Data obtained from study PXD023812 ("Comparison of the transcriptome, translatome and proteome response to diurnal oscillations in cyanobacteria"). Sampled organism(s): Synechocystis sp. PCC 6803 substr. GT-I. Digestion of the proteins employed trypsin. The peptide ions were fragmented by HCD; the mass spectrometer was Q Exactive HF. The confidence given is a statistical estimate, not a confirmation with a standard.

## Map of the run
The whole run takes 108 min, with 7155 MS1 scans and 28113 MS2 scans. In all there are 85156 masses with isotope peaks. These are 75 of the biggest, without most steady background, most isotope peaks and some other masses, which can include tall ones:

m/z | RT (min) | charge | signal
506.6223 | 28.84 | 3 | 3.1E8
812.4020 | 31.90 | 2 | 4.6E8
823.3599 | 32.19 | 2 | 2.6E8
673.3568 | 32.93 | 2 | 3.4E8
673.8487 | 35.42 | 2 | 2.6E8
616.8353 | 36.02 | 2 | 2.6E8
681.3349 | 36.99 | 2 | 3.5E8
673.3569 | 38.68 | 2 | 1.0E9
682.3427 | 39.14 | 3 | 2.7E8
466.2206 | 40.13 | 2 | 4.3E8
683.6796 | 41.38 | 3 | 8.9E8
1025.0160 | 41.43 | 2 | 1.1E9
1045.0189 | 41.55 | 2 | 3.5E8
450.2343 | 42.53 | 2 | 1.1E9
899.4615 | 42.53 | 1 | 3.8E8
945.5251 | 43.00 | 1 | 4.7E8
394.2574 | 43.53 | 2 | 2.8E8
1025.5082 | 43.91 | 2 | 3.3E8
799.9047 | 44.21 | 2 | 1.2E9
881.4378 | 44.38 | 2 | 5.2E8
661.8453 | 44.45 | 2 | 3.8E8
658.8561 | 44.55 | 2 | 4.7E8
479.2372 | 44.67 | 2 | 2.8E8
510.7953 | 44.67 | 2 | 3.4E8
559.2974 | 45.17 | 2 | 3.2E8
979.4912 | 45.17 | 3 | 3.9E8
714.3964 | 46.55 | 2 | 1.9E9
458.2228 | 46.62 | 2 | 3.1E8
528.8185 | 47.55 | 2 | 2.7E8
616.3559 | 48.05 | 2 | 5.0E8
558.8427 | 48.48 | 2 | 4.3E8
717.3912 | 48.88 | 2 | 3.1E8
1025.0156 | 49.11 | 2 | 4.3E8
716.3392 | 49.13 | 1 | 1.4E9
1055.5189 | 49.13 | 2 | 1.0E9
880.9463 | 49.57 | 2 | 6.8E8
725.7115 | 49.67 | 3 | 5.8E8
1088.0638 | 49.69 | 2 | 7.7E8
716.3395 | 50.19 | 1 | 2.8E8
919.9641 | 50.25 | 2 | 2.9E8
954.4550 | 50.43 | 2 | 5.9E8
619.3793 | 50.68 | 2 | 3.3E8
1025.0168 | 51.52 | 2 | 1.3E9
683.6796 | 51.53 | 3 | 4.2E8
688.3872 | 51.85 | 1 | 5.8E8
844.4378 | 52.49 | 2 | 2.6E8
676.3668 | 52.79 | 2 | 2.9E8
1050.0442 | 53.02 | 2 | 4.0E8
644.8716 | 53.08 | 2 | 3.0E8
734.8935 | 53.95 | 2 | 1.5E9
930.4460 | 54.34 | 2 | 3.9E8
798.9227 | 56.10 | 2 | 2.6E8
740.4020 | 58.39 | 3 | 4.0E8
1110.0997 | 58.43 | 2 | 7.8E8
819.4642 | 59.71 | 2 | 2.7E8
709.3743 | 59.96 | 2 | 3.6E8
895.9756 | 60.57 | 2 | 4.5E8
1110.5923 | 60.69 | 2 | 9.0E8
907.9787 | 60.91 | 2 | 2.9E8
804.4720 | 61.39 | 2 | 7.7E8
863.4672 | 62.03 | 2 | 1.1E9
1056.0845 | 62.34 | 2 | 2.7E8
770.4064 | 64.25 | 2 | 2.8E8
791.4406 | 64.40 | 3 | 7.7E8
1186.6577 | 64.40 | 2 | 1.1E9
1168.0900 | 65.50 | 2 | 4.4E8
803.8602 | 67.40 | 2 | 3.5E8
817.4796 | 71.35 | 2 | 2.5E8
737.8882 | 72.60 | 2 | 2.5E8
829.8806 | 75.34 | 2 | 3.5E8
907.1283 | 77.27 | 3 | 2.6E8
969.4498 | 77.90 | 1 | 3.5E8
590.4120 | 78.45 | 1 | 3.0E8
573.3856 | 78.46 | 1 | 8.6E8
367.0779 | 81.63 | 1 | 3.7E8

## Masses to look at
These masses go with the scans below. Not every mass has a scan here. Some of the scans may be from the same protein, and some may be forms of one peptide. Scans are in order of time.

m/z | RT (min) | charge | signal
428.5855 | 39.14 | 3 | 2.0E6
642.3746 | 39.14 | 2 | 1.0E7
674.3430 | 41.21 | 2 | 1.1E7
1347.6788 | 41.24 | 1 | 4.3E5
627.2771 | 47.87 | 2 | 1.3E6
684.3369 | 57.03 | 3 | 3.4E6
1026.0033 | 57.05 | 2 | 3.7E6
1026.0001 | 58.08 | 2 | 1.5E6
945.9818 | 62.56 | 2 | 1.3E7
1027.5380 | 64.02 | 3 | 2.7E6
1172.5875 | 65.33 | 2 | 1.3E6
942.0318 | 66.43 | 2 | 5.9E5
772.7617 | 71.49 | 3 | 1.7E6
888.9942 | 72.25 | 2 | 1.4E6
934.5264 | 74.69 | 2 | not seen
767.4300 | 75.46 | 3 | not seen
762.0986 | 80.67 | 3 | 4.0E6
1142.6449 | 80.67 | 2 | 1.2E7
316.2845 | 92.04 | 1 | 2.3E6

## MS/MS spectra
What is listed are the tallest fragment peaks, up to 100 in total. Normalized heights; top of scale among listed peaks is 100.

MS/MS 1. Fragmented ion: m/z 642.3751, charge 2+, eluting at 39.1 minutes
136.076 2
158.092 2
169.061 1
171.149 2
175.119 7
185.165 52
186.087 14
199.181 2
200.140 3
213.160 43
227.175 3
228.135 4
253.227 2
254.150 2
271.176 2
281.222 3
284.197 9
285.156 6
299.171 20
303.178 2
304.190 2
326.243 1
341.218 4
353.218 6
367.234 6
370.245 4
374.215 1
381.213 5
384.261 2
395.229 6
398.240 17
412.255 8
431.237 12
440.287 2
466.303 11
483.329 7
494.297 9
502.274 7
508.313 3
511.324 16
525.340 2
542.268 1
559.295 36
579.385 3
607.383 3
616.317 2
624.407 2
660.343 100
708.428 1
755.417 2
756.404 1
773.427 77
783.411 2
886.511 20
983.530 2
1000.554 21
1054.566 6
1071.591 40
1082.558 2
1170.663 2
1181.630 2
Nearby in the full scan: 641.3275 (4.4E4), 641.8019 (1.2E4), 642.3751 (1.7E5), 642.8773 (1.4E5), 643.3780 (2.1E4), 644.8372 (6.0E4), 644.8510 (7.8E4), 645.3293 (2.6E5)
Proposed sequence: LVANLITGAGAQR [0.99]
Source protein: Ribose-phosphate pyrophosphokinase (prs, Q55848)
Identified fragments: {"y7": 660.343, "y8": 773.427, "a2": 185.165, "b2": 213.160, "y11": 1071.591, "y6": 559.295, "y10": 1000.554, "y9": 886.511, "int ANL": 299.171, "b4": 398.240, "b5": 511.324, "int AN": 186.087, "y4": 431.237, "b3": 284.197, "b5-NH3": 494.297, "int ANLI": 412.255, "a5": 483.329, "y1": 175.119, "y5": 502.274, "int VAN": 285.156, "y11-NH3": 1054.566, "b4-NH3": 381.213, "a4": 370.245, "int NLI": 341.218, "int NL": 228.135, "int LI": 227.175, "int NL-CO": 200.140, "b6-NH3": 607.383, "y2": 303.178, "y12": 1170.663, "int LI-CO": 199.181, "y8-H2O": 755.417, "b6": 624.407, "y1-NH3": 158.092, "y10-NH3": 983.530, "y8-NH3": 756.404, "y6-NH3": 542.268, "y3": 374.215, "b7-NH3": 708.428}

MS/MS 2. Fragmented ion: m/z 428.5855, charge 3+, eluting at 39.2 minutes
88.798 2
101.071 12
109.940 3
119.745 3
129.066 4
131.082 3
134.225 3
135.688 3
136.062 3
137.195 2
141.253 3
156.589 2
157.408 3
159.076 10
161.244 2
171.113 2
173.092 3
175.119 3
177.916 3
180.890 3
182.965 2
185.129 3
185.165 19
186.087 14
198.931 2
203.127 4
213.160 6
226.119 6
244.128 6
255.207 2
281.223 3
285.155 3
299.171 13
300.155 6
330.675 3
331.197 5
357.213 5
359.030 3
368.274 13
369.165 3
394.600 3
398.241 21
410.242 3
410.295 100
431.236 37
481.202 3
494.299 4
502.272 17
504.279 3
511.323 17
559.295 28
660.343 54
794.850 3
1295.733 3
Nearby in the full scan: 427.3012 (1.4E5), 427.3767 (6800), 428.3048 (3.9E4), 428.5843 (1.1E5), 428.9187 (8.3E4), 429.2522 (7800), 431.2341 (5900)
The same neutral mass as scan 1, at another charge and at about the same time. Shared peaks include scan 1's b2, b4, b5, y1, y4, y5, y6 and y7.
Proposed sequence: LVANLITGAGAQR [0.99]
Source protein: Ribose-phosphate pyrophosphokinase (prs, Q55848)
Identified fragments: {"y7": 660.343, "y4": 431.236, "y6": 559.295, "b4": 398.241, "a2": 185.165, "y5": 502.272, "b5": 511.323, "int AN": 186.087, "int ANL": 299.171, "Imm-Q": 101.071, "int TG": 159.076, "b2": 213.160, "b5-NH3": 494.299, "int GA": 129.066, "y1": 175.119, "y7^2": 330.675, "int VAN": 285.155, "int TG-CO": 131.082, "int VA": 171.113}

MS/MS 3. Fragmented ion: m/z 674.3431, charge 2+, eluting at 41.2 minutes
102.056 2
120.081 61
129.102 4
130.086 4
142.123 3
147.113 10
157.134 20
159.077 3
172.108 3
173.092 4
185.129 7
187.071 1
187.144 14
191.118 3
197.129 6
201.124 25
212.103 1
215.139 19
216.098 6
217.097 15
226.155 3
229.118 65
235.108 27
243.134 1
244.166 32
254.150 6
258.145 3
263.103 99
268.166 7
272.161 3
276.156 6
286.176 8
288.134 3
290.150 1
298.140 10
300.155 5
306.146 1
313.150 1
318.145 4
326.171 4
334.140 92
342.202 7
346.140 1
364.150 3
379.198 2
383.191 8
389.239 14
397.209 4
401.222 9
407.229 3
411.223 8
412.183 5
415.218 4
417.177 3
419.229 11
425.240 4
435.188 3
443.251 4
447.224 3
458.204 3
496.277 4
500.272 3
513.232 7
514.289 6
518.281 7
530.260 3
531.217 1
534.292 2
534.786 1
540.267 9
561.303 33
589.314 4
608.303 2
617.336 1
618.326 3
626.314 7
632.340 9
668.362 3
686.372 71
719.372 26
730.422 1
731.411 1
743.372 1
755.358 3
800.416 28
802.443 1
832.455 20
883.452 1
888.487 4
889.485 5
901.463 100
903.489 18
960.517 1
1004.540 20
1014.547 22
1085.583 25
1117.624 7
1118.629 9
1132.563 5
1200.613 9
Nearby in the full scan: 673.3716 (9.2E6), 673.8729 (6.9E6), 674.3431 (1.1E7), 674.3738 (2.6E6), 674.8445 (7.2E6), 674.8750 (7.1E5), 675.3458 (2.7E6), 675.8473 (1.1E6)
Proposed sequence: FDAITNPAELEK [0.99]
Source protein: Ribose-5-phosphate isomerase A (rpiA, Q55766)
Identified fragments: {"y8": 901.463, "b2": 263.103, "b3": 334.140, "y6": 686.372, "Imm-F": 120.081, "y7": 800.416, "a2": 235.108, "y10": 1085.583, "y9": 1014.547, "int AI-CO": 157.134, "int IT": 215.139, "y3": 389.239, "int IT-CO": 187.144, "a4": 419.229, "int PAE": 298.140, "y1": 147.113, "y11": 1200.613, "int PAELE": 540.267, "int AIT": 286.176, "int PAEL": 411.223, "int AI": 185.129, "y4": 518.281, "int AIT-H2O": 268.166, "int IT-H2O": 197.129, "y2": 276.156, "int TN": 216.098, "int DAI": 300.155, "int NPAE": 412.183, "y1-H2O": 129.102, "y1-NH3": 130.086, "y5": 589.314, "b4": 447.224, "int DA-CO": 159.077, "y2-H2O": 258.145, "y4-H2O": 500.272, "b5-H2O": 530.260, "y6-H2O": 668.362, "y10-H2O^2": 534.292, "Imm-E": 102.056, "y10-NH3^2": 534.786, "a3": 306.146, "y8-H2O": 883.452, "int EL": 243.134, "int DA": 187.071, "int NP": 212.103, "int TNP": 313.150}
Probably mixed in: VEITAISAPGYPK/2 at m/z 673.37, with b2 229.118, y2 244.166, b3 342.202, y3 407.229, b4 443.251, b5 514.289, y5 561.303, y6 632.340, y7 719.372, y8 832.455, y9 903.489, y10 1004.540, y11 1117.624

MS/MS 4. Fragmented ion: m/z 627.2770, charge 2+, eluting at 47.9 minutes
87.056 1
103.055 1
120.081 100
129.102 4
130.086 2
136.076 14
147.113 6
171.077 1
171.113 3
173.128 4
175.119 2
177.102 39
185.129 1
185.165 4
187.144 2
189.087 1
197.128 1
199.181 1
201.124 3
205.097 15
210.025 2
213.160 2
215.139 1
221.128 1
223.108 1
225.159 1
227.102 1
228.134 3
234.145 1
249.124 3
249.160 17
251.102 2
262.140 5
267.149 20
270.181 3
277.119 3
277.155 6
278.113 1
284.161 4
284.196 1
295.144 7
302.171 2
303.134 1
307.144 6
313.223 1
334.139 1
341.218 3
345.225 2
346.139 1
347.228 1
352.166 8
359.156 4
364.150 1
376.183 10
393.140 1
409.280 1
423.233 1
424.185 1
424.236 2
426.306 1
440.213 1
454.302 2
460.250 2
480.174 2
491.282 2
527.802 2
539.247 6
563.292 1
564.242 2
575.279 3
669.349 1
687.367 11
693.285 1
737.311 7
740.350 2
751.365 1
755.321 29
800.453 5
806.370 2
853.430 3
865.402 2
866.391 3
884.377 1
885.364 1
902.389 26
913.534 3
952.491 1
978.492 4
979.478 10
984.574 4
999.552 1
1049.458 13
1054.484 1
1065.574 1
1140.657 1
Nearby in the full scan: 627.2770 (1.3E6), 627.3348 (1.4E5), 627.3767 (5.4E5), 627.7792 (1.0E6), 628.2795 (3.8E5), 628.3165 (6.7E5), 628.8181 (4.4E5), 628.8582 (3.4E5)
Proposed sequence: GFFFESYNDK [0.99]
Source protein: dTDP-4-dehydrorhamnose 3,5-epimerase (rfbC, P74488)
Identified fragments: {"Imm-F": 120.081, "a2": 177.102, "y6": 755.321, "y7": 902.389, "int FF-CO": 267.149, "b2": 205.097, "Imm-Y": 136.076, "y8": 1049.458, "y3": 376.183, "b3": 352.166, "int FF": 295.144, "y6-H2O": 737.311, "y4": 539.247, "y1": 147.113, "y2": 262.140, "y1-H2O": 129.102, "y3-NH3": 359.156, "int FE": 277.119, "int FE-CO": 249.124, "y1-NH3": 130.086, "int SYND": 480.174, "int SY": 251.102, "int FES": 364.150, "int YND": 393.140, "int SY-CO": 223.108, "y7-NH3": 885.364, "int FES-H2O": 346.139, "int YN": 278.113, "y7-H2O": 884.377, "Imm-N": 87.056, "int FFE": 424.185}
Probably mixed in: IGVALLPNVETK/2 at m/z 627.38, with b2 171.113, b3 270.181, b4 341.218, b5 454.302, y6 687.367, y7 800.453, y8 913.534, y9 984.574, y11 1140.657

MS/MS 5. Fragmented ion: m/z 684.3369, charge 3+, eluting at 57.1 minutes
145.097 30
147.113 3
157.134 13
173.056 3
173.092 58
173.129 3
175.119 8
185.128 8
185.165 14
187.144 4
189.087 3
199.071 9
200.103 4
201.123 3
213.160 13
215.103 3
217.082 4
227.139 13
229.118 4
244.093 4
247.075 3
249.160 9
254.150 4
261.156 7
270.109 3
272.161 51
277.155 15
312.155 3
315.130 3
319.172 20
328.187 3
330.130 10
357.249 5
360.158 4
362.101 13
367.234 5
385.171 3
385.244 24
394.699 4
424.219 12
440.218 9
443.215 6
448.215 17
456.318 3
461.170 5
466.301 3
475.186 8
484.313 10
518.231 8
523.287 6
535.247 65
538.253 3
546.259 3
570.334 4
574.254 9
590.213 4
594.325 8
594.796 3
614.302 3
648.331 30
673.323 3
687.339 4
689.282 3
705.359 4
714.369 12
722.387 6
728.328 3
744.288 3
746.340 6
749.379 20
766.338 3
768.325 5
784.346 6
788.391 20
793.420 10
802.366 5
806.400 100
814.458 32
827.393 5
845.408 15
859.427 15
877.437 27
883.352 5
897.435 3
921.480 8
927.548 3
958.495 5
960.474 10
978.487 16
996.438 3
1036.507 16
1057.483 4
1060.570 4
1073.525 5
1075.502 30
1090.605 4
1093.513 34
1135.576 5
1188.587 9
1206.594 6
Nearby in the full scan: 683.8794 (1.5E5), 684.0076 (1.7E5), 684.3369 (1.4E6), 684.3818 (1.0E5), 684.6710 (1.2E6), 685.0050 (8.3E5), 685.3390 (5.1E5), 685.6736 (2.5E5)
Proposed sequence: TAVLVDDMIDTAGTLSEGSR [0.99]
Source protein: Ribose-phosphate pyrophosphokinase (prs, Q55848)
Identified fragments: {"y8": 806.400, "y5": 535.247, "b2": 173.092, "b3": 272.161, "y11": 1093.513, "a2": 145.097, "y11-H2O": 1075.502, "y6": 648.331, "y9": 877.437, "b4": 385.244, "y8-H2O": 788.391, "y7": 749.379, "y3": 319.172, "y4": 448.215, "y10": 978.487, "y9-H2O": 859.427, "b8": 845.408, "int VL-CO": 185.165, "int VL": 213.160, "int DDM": 362.101, "b7": 714.369, "b5": 484.313, "int VDD": 330.130, "y10-H2O": 960.474, "y12-H2O": 1188.587, "int DT-H2O": 199.071, "int DDMI": 475.186, "y1": 175.119, "y12": 1206.594, "int LVDD": 443.215, "y15^2": 784.346, "int VDDM": 461.170, "b4-H2O": 367.234, "b9": 958.495, "b10": 1073.525, "a4": 357.249, "b8-H2O": 827.393, "int DMI": 360.158, "int ID": 229.118, "b3-H2O": 254.150, "y8-H2O^2": 394.699, "int DT": 217.082, "int LVD": 328.187, "int LS": 201.123, "int DT-CO": 189.087, "y11-H2O^2": 538.253, "int DM": 247.075, "int VD": 215.103, "b5-H2O": 466.301, "a5": 456.318, "y12-H2O^2": 594.796, "int LS-CO": 173.129}

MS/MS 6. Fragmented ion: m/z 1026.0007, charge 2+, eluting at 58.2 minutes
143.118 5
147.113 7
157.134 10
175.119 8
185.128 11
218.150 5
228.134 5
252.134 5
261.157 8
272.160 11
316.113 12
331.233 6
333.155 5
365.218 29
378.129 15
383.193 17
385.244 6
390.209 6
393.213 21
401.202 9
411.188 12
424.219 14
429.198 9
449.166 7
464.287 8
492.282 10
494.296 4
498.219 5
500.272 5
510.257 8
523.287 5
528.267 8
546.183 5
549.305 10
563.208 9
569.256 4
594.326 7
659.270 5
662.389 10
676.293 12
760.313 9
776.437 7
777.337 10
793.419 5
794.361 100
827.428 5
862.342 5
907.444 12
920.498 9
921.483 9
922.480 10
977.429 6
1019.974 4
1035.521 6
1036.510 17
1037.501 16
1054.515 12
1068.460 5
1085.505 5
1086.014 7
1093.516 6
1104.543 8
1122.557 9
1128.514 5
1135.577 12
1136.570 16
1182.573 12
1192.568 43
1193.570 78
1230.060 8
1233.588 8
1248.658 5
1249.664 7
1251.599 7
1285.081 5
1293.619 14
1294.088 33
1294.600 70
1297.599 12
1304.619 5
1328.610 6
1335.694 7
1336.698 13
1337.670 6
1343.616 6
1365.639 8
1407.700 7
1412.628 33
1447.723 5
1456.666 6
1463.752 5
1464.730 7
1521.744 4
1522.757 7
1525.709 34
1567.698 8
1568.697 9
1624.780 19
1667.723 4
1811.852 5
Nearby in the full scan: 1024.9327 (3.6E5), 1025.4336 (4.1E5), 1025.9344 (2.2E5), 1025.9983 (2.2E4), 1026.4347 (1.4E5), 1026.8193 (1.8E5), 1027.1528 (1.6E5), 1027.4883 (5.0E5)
The same neutral mass as scan 5, in a different charge state. Recurring here: scan 5's b3, b4, y1 and y11.
Proposed sequence: TAVLVDDMIDTAGTLSEGSR [0.90]
Source protein: Ribose-phosphate pyrophosphokinase (prs, Q55848)
Identified fragments: {"b3": 272.160, "y15 iso1": 1568.697, "y1": 175.119, "y15": 1567.698, "y11": 1093.516, "b4": 385.244}
Probably mixed in: EEGIVIDDQFIPC[Carbamidomethyl]FSQR/2 at m/z 1026.99, with b3 316.113, y3 390.209, b4 429.198, b5 528.267, y6 794.361, y7 907.444, y8 1054.515, y9 1182.573, y10 1297.599, y11 1412.628, y12 1525.709, y13 1624.780

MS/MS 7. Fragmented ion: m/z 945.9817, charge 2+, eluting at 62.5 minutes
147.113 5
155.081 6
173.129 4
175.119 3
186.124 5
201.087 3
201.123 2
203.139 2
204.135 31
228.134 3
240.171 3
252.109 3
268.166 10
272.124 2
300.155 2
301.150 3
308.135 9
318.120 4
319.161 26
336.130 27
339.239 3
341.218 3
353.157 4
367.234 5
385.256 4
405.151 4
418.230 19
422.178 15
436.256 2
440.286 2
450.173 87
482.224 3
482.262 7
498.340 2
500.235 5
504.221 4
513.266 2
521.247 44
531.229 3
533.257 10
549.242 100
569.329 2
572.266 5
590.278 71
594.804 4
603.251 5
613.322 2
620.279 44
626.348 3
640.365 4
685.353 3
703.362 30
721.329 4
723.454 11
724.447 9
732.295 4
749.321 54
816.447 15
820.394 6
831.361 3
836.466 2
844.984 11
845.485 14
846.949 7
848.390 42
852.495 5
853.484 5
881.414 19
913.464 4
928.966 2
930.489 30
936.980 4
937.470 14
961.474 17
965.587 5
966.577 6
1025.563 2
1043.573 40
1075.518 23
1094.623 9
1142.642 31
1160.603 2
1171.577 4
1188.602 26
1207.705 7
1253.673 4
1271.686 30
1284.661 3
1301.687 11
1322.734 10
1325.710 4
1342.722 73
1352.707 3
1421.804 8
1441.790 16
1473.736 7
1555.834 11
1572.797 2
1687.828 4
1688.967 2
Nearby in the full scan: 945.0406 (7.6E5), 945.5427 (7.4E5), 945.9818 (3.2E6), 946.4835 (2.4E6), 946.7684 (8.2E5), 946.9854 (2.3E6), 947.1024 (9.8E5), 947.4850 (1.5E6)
Proposed sequence: [Gln->pyro-Glu]-QSHNVAEVLNLIGDVDGK [0.99]
Source protein: Ribose-phosphate pyrophosphokinase (prs, Q55848)
Identified fragments: {"b5": 549.242, "b4": 450.173, "y13": 1342.722, "y6": 590.278, "b7": 749.321, "a5": 521.247, "b6": 620.279, "b8": 848.390, "y10": 1043.573, "y2": 204.135, "y11": 1142.642, "y12": 1271.686, "y9": 930.489, "y7": 703.362, "b3": 336.130, "b11": 1188.602, "y3": 319.161, "b10": 1075.518, "y4": 418.230, "b9": 961.474, "y14": 1441.790, "a4": 422.178, "y8": 816.447, "p-NH3^2": 937.470, "y15": 1555.834, "b12": 1301.687, "y5": 533.257, "a3": 308.135, "b14": 1473.736, "y16^2": 846.949, "a8": 820.394, "y1": 147.113, "y2-H2O": 186.124, "b6-NH3": 603.251, "y6-H2O": 572.266, "b16": 1687.828, "a7": 721.329, "p-H2O^2": 936.980, "b3-H2O": 318.120, "b11-NH3": 1171.577, "b7-NH3": 732.295, "b11^2": 594.804, "y9-NH3": 913.464, "y12-H2O": 1253.673, "int HN": 252.109, "y7-H2O": 685.353, "b8-NH3": 831.361, "int LNL": 341.218, "b12-NH3": 1284.661, "int LN": 228.134, "y3-H2O": 301.150, "b5-H2O": 531.229, "int AE": 201.087, "b15": 1572.797, "a11": 1160.603, "y10-H2O": 1025.563, "int VLNL": 440.286, "int VAE": 300.155, "int GDV": 272.124}

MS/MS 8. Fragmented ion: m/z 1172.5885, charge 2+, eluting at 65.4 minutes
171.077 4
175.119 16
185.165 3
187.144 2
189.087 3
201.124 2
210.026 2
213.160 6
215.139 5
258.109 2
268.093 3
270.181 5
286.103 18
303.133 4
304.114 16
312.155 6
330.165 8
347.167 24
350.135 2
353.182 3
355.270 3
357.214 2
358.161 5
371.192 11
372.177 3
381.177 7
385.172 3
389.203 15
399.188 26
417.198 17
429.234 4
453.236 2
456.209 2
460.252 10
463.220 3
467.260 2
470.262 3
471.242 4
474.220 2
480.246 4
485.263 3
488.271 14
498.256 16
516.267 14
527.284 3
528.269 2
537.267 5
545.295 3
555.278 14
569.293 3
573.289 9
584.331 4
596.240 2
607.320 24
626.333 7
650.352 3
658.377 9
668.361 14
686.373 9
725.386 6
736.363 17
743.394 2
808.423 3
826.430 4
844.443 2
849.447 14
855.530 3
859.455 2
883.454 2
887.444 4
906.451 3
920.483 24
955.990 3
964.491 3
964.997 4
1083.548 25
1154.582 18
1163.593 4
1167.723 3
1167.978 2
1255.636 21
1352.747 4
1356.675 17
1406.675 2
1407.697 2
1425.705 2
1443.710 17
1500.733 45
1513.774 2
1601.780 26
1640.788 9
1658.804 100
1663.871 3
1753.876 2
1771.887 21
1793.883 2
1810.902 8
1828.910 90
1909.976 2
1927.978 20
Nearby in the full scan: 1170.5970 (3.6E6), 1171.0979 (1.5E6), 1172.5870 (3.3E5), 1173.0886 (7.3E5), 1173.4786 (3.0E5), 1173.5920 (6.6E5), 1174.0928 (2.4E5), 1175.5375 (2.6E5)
Proposed sequence: SN[Deamidated]TIVGLGTGSTTAYALEFIGDR [0.95]
Source protein: Ribose-5-phosphate isomerase A (rpiA, Q55766)
Identified fragments: {"y16": 1658.804, "y18": 1828.910, "y14": 1500.733, "y15": 1601.780, "b4-H2O": 399.188, "y9": 1083.548, "y3": 347.167, "y5": 607.320, "y8": 920.483, "y17": 1771.887, "y11": 1255.636, "y19": 1927.978, "y10": 1154.582, "b3-H2O": 286.103, "y12": 1356.675, "y13": 1443.710, "y6": 736.363, "b4": 417.198, "b5-H2O": 498.256, "b3": 304.114, "y1": 175.119, "a4": 389.203, "b5": 516.267, "b6-H2O": 555.278, "a5": 488.271, "b7-H2O": 668.361, "y7": 849.447, "y4": 460.252, "a7": 658.377, "b7": 686.373, "y16-H2O": 1640.788, "b6": 573.289, "int N[Deamidated]TI": 330.165, "y18-H2O": 1810.902, "int N[Deamidated]TI-H2O": 312.155, "int IV": 213.160, "b8-H2O": 725.386, "int IVG": 270.181, "int TI": 215.139, "b9-H2O": 826.430, "int N[Deamidated]TIV": 429.234, "y19^2 iso1": 964.997, "p-H2O^2": 1163.593, "int ST-H2O": 171.077, "int ST": 189.087, "y19^2": 964.491, "a6": 545.295, "int IV-CO": 185.165, "y18-NH3^2": 906.451, "y19-H2O": 1909.976, "b8": 743.394, "y17-H2O": 1753.876, "b10-H2O": 883.454, "int TI-CO": 187.144, "b9": 844.443, "y13-H2O": 1425.705, "b15-H2O": 1406.675}

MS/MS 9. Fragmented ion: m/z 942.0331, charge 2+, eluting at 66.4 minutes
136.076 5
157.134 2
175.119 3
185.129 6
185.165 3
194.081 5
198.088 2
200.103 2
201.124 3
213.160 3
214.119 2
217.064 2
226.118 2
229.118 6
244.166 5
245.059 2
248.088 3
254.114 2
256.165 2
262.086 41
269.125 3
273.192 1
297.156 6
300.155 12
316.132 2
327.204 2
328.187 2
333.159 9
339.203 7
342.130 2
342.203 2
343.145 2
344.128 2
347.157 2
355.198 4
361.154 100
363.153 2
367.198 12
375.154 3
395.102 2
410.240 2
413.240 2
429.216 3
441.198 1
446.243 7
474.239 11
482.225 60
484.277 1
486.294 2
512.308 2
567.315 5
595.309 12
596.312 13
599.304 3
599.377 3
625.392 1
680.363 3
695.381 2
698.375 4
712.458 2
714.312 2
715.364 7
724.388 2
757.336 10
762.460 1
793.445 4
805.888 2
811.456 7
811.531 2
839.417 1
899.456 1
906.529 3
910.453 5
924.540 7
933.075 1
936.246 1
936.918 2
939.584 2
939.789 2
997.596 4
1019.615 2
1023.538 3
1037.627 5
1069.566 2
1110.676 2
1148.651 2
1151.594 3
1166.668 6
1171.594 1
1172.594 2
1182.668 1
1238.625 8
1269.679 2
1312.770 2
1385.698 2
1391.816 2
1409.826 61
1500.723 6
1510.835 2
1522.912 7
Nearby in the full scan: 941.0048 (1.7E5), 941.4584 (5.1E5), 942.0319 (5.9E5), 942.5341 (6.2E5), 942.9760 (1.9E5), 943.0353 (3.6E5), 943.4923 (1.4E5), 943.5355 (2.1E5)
Proposed sequence: M[Oxidation]NVIPTTIADVLILEPK [0.99]
Source protein: dTDP-4-dehydrorhamnose 3,5-epimerase (rfbC, P74488)
Identified fragments: {"b3": 361.154, "y13": 1409.826, "b2": 262.086, "int PTT": 300.155, "b4": 474.239, "a3": 333.159, "a4": 446.243, "y14": 1522.912, "b3-CH4SO": 297.156, "int IA": 185.129, "y2": 244.166, "y3-H2O": 355.198, "y9": 997.596, "int PTTIAD": 599.304, "int VI-CO": 185.165, "y5": 599.377, "int VI": 213.160, "y6": 712.458, "b4-CH4SO": 410.240, "b2-NH3": 245.059, "b3-H2O": 343.145, "b3-NH3": 344.128, "y4": 486.294, "int NV": 214.119, "int IA-CO": 157.134, "int IPTT": 413.240, "y10": 1110.676, "y7": 811.531, "y13-H2O": 1391.816, "int NVI": 327.204, "int DVL": 328.187, "b2-CH4SO": 198.088, "y12": 1312.770, "int PTTIA": 484.277, "b11": 1171.594}

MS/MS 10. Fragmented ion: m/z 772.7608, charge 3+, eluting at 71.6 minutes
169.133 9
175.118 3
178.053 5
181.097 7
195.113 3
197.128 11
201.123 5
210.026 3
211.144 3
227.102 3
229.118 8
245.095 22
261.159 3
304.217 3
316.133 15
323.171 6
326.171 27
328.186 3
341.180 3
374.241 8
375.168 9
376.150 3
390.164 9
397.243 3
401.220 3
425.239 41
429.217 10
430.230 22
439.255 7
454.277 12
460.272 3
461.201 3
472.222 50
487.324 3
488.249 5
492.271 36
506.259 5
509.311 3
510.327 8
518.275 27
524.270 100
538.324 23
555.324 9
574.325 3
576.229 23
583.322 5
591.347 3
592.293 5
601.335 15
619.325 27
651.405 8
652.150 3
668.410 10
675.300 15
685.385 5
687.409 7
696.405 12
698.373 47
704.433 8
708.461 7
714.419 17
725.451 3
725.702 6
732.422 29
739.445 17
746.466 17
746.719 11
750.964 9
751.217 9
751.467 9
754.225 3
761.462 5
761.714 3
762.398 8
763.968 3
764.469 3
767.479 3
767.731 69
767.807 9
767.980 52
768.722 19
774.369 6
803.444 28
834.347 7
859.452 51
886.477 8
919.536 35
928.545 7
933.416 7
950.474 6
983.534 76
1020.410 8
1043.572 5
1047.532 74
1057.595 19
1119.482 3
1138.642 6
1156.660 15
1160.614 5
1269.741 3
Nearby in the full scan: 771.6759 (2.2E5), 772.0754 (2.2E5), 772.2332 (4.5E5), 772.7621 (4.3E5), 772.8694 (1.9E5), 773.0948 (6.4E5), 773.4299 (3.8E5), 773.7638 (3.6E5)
Proposed sequence: LGSTFLLPVEVIPM[Oxidation]ALTPVM[Oxidation]R [0.99]
Source protein: Ribose-5-phosphate isomerase A (rpiA, Q55766)
Identified fragments: {"y9^2": 524.270, "y9-CH4SO": 983.534, "y9": 1047.532, "int PVEV": 425.239, "y9-CH4SO^2": 492.271, "b7": 732.422, "y7": 803.444, "y4": 518.275, "y5": 619.325, "int PVE": 326.171, "int PVEVI": 538.324, "b10": 1057.595, "y7-CH4SO": 739.445, "b7-H2O": 714.419, "b6-H2O": 601.335, "int PM[Oxidation]A": 316.133, "b11": 1156.660, "y4-CH4SO": 454.277, "y6-CH4SO": 668.410, "int IPM[Oxidation]A": 429.217, "y5-CH4SO": 555.324, "int FLL": 374.241, "y8-CH4SO": 886.477, "a7": 704.433, "int LPVE": 439.255, "b9": 928.545, "y8": 950.474, "b11-H2O": 1138.642, "b5-H2O": 488.249, "b5": 506.259, "y10": 1160.614, "b12": 1269.741, "int VEV": 328.186, "y1": 175.118, "b4-H2O": 341.180}

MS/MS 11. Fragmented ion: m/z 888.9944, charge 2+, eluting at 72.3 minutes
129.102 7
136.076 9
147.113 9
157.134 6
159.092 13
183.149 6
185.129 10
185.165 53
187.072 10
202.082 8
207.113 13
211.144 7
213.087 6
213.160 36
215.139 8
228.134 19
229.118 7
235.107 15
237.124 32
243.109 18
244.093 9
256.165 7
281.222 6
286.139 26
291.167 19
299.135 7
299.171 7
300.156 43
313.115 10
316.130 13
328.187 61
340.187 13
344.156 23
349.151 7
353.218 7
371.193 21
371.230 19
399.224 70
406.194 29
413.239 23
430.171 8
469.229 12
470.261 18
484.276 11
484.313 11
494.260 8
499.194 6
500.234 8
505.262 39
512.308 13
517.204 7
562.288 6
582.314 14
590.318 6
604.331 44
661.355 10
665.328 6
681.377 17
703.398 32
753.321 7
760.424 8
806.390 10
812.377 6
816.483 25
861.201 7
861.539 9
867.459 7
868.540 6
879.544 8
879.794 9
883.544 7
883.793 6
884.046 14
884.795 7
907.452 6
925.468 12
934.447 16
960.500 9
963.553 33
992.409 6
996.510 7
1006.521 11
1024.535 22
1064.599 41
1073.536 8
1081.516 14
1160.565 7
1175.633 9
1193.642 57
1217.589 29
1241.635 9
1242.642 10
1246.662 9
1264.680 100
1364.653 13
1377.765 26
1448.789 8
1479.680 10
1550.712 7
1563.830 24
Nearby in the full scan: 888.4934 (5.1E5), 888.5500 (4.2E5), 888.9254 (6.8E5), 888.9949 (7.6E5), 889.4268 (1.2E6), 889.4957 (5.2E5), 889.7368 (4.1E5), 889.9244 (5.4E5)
Proposed sequence: IVDALAETFLVVVDSGK picked at isotope +1 [0.99]
Source protein: Ribose-5-phosphate isomerase A (rpiA, Q55766)
Identified fragments: {"y12": 1264.680, "b4": 399.224, "b3": 328.187, "y11": 1193.642, "a2": 185.165, "y6": 604.331, "int DAL": 300.156, "y10": 1064.599, "y5": 505.262, "b2": 213.160, "y9": 963.553, "y7": 703.398, "y4": 406.194, "y13": 1377.765, "int VDA": 286.139, "y8": 816.483, "y15": 1563.830, "int VVVD": 413.239, "int DALA": 371.193, "y3": 291.167, "a4": 371.230, "b5": 512.308, "a5": 484.313, "int AL": 185.129, "int DA": 187.072, "y11-H2O": 1175.633, "y1": 147.113, "y12-H2O": 1246.662, "b9": 960.500, "y14": 1448.789, "int ALA": 256.165, "y1-H2O": 129.102, "int AL-CO": 157.134}

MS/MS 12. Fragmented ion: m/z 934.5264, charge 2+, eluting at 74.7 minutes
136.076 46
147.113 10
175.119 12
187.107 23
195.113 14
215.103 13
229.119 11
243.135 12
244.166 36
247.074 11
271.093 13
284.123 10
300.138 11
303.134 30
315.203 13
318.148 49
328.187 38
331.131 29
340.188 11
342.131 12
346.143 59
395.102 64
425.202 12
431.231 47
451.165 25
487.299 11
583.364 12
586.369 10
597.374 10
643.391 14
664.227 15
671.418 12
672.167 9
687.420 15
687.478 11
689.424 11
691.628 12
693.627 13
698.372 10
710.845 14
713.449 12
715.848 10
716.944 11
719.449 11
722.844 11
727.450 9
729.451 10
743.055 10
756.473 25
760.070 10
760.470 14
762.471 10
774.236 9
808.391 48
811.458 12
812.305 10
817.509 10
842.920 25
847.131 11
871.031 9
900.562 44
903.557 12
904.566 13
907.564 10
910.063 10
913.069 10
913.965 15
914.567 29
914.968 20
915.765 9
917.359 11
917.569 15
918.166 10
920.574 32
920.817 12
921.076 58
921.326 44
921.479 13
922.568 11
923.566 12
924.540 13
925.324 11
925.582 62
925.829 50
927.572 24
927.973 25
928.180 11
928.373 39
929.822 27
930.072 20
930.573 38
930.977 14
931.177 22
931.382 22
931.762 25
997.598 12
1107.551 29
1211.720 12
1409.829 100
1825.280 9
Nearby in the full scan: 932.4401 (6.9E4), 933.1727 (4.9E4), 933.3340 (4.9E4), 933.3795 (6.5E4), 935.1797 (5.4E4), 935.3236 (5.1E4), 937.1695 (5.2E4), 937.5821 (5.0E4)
Proposed sequence: MN[Deamidated]VIPTTIADVLILEPK [0.45]; anything else [0.55]
Source protein: dTDP-4-dehydrorhamnose 3,5-epimerase (rfbC, P74488), if the peptide is right
Identified fragments: {"y13": 1409.829, "b3": 346.143, "a3": 318.148, "y2": 244.166, "y9": 997.598, "y11": 1211.720, "b2": 247.074, "y1": 147.113}

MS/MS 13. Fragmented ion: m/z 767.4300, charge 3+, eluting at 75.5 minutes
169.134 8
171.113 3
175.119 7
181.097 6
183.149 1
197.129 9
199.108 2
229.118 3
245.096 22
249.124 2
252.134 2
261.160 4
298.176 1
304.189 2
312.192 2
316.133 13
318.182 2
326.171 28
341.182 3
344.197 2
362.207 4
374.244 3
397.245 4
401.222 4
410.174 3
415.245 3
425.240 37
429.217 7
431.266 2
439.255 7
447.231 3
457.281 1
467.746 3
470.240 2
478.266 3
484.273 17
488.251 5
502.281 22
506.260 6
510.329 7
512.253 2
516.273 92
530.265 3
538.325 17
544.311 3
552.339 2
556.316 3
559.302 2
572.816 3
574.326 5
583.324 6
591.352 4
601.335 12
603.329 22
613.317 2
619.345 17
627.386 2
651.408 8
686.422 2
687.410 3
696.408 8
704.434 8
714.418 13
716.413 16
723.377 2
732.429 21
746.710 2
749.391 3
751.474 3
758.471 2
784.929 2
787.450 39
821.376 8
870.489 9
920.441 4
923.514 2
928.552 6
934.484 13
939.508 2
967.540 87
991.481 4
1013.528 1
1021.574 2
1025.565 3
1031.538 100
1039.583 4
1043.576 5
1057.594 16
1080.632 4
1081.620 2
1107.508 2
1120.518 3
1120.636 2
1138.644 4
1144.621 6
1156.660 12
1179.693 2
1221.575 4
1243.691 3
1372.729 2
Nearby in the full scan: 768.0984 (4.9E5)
Compared with scan 10, this peptide measures about 15.99 Da lighter. Shared peaks include scan 10's b5, b7, b9, b10, b11 and y1. Moved by the same mass: scan 10's y4 to 502.281, y5 to 603.329, y7 to 787.450, y8 to 934.484, y9 to 1031.538.
Proposed sequence: LGSTFLLPVEVIPM[Oxidation]ALTPVMR [0.99]
Source protein: Ribose-5-phosphate isomerase A (rpiA, Q55766)
Identified fragments: {"y9": 1031.538, "y9^2": 516.273, "y9-CH4SO": 967.540, "y7": 787.450, "int PVEV": 425.240, "int PVE": 326.171, "y5": 603.329, "int PM[Oxidation]": 245.096, "y4": 502.281, "b7": 732.429, "int PVEVI": 538.325, "y4-H2O": 484.273, "b6": 619.345, "b10": 1057.594, "y6": 716.413, "b7-H2O": 714.418, "y8": 934.484, "int PM[Oxidation]A": 316.133, "b6-H2O": 601.335, "b11": 1156.660, "int PV": 197.129, "y8-CH4SO": 870.489, "int PV-CO": 169.134, "a7": 704.434, "int IPM[Oxidation]A": 429.217, "int LPVE": 439.255, "y1": 175.119, "int TP-H2O": 181.097, "b5": 506.260, "y10": 1144.621, "b9": 928.552, "b5-H2O": 488.251, "b10-H2O": 1039.583, "a6": 591.352, "int FL": 261.160, "b11-H2O": 1138.644, "int TFL": 362.207, "y10^2": 572.816, "b4-H2O": 341.182, "int VE": 229.118, "a5": 478.266, "y8^2": 467.746, "int FLL": 374.244, "y11": 1243.691, "b2": 171.113, "int PM[Oxidation]ALT": 530.265, "int TF": 249.124, "int LTP": 312.192, "y14^2": 784.929, "y12": 1372.729, "y11-CH4SO": 1179.693, "int TFL-H2O": 344.197, "int TP": 199.108, "y9-H2O": 1013.528, "int TPV": 298.176}

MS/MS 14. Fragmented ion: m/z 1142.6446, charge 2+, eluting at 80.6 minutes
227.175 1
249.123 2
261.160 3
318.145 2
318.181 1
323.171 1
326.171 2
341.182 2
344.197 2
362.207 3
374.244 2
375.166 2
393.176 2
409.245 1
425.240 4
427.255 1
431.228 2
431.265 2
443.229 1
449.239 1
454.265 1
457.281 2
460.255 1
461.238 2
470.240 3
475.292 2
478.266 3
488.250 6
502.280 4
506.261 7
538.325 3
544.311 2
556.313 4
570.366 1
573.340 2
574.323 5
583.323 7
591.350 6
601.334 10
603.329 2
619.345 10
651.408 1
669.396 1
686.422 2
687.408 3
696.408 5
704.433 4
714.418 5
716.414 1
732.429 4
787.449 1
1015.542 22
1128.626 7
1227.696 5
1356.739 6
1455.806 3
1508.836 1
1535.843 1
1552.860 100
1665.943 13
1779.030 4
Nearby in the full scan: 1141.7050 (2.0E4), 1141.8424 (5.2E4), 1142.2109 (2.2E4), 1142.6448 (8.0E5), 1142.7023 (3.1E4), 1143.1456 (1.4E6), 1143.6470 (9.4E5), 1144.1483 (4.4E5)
Against scan 13, this peptide measures about 15.99 Da lighter. Shared peaks include scan 13's b5, b6, b7, y4, y5, y6 and y7. Moved by the same mass: that scan's y9 to 1015.542, y10 to 1128.626, y11 to 1227.696, y12 to 1356.739.
Proposed sequence: LGSTFLLPVEVIPMALTPVMR [0.99]
Source protein: Ribose-5-phosphate isomerase A (rpiA, Q55766)
Identified fragments: {"y14": 1552.860, "y9": 1015.542, "y15": 1665.943, "b6-H2O": 601.334, "b6": 619.345, "b5": 506.261, "y10": 1128.626, "b5-H2O": 488.250, "a6": 591.350, "y12": 1356.739, "b7-H2O": 714.418, "y11": 1227.696, "b7": 732.429, "a7": 704.433, "y4": 502.280, "int PVEV": 425.240, "y16": 1779.030, "int TFL": 362.207, "int PVEVI": 538.325, "a5": 478.266, "int FL": 261.160, "y13": 1455.806, "int FLL": 374.244, "y5": 603.329, "int TFLL": 475.292, "int TF": 249.123, "int GSTF": 393.176, "b4-H2O": 341.182, "int PVE": 326.171, "int TFL-H2O": 344.197, "y6": 716.414, "int LL": 227.175, "int STFL": 449.239, "y14-NH3": 1535.843, "y7": 787.449}

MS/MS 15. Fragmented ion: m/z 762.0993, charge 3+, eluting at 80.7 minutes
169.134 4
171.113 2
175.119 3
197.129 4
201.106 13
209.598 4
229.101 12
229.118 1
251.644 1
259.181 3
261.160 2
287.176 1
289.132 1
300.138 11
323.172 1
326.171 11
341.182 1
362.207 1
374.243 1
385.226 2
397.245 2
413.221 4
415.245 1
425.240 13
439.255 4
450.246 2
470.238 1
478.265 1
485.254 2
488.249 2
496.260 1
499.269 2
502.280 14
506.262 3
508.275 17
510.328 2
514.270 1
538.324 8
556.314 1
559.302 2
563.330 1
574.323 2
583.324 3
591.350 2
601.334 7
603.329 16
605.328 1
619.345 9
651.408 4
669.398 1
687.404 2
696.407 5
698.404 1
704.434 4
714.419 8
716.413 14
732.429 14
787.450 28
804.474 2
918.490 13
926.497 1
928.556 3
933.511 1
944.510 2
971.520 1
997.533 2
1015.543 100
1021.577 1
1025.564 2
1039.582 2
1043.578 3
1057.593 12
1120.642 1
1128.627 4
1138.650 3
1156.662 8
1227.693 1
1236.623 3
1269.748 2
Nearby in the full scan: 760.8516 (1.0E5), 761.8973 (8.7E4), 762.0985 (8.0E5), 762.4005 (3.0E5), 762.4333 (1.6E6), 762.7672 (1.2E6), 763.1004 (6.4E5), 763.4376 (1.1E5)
Same neutral mass as scan 14, at another charge and at about the same time. Recurring here: scan 14's b7, y4, y5, y6, y7, y9, y10 and y11.
Proposed sequence: LGSTFLLPVEVIPMALTPVMR [0.99]
Source protein: Ribose-5-phosphate isomerase A (rpiA, Q55766)
Identified fragments: {"y9": 1015.543, "y7": 787.450, "y9^2": 508.275, "y5": 603.329, "b7": 732.429, "y4": 502.280, "y6": 716.413, "y8": 918.490, "int PM-CO": 201.106, "int PVEV": 425.240, "int PM": 229.101, "b10": 1057.593, "int PVE": 326.171, "int PMA": 300.138, "b6": 619.345, "b11": 1156.662, "int PVEVI": 538.324, "b7-H2O": 714.419, "b6-H2O": 601.334, "int PV": 197.129, "int IPMA": 413.221, "a7": 704.434, "int LPVE": 439.255, "int PV-CO": 169.134, "y10": 1128.627, "b5": 506.262, "b11-H2O": 1138.650, "y1": 175.119, "b9": 928.556, "a6": 591.350, "b5-H2O": 488.249, "b10-H2O": 1039.582, "y9-H2O": 997.533, "y4-NH3": 485.254, "b12": 1269.748, "y7-H2O^2": 385.226, "y9-H2O^2": 499.269, "b2": 171.113, "int FL": 261.160, "int PMALT": 514.270, "y4^2": 251.644, "int TFL": 362.207, "y11": 1227.693, "b4-H2O": 341.182, "y6-H2O": 698.404, "int VE": 229.118, "int FLL": 374.243, "y2-NH3": 289.132, "a5": 478.265}

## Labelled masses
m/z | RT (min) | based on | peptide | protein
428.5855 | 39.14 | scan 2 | LVANLITGAGAQR | prs
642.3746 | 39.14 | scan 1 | LVANLITGAGAQR | prs
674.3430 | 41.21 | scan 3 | FDAITNPAELEK | rpiA
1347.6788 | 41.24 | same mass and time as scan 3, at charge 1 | FDAITNPAELEK | rpiA
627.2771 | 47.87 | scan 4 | GFFFESYNDK | rfbC
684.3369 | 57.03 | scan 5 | TAVLVDDMIDTAGTLSEGSR | prs
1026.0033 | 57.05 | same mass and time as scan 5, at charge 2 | TAVLVDDMIDTAGTLSEGSR | prs
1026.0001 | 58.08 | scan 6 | TAVLVDDMIDTAGTLSEGSR | prs
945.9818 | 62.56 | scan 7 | [Gln->pyro-Glu]-QSHNVAEVLNLIGDVDGK | prs
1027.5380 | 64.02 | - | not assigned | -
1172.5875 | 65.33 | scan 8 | SN[Deamidated]TIVGLGTGSTTAYALEFIGDR | rpiA
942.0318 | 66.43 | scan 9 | M[Oxidation]NVIPTTIADVLILEPK | rfbC
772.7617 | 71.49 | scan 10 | LGSTFLLPVEVIPM[Oxidation]ALTPVM[Oxidation]R | rpiA
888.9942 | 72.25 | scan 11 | IVDALAETFLVVVDSGK picked at isotope +1 | rpiA
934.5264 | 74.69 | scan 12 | MN[Deamidated]VIPTTIADVLILEPK (only a guess) | rfbC, if the peptide is right
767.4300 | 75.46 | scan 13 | LGSTFLLPVEVIPM[Oxidation]ALTPVMR | rpiA
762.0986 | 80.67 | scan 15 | LGSTFLLPVEVIPMALTPVMR | rpiA
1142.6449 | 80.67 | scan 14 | LGSTFLLPVEVIPMALTPVMR | rpiA
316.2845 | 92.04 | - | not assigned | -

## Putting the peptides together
- Scans 1, 2, 5, 6 and 7: 3 peptides of Ribose-phosphate pyrophosphokinase (prs, Q55848). These scans cover residues 132-144 and 217-254 of its 333 residues.
- Scans 3, 8, 10, 11, 13, 14 and 15: 4 peptides of Ribose-5-phosphate isomerase A (rpiA, Q55766). These scans cover residues 24-46, 113-129, 134-154 and 188-199 of its 235 residues.
- Scans 4 and 9: 2 peptides of dTDP-4-dehydrorhamnose 3,5-epimerase (rfbC, P74488). These scans cover residues 1-17 and 24-33 of its 182 residues. Scan 12 may belong here too.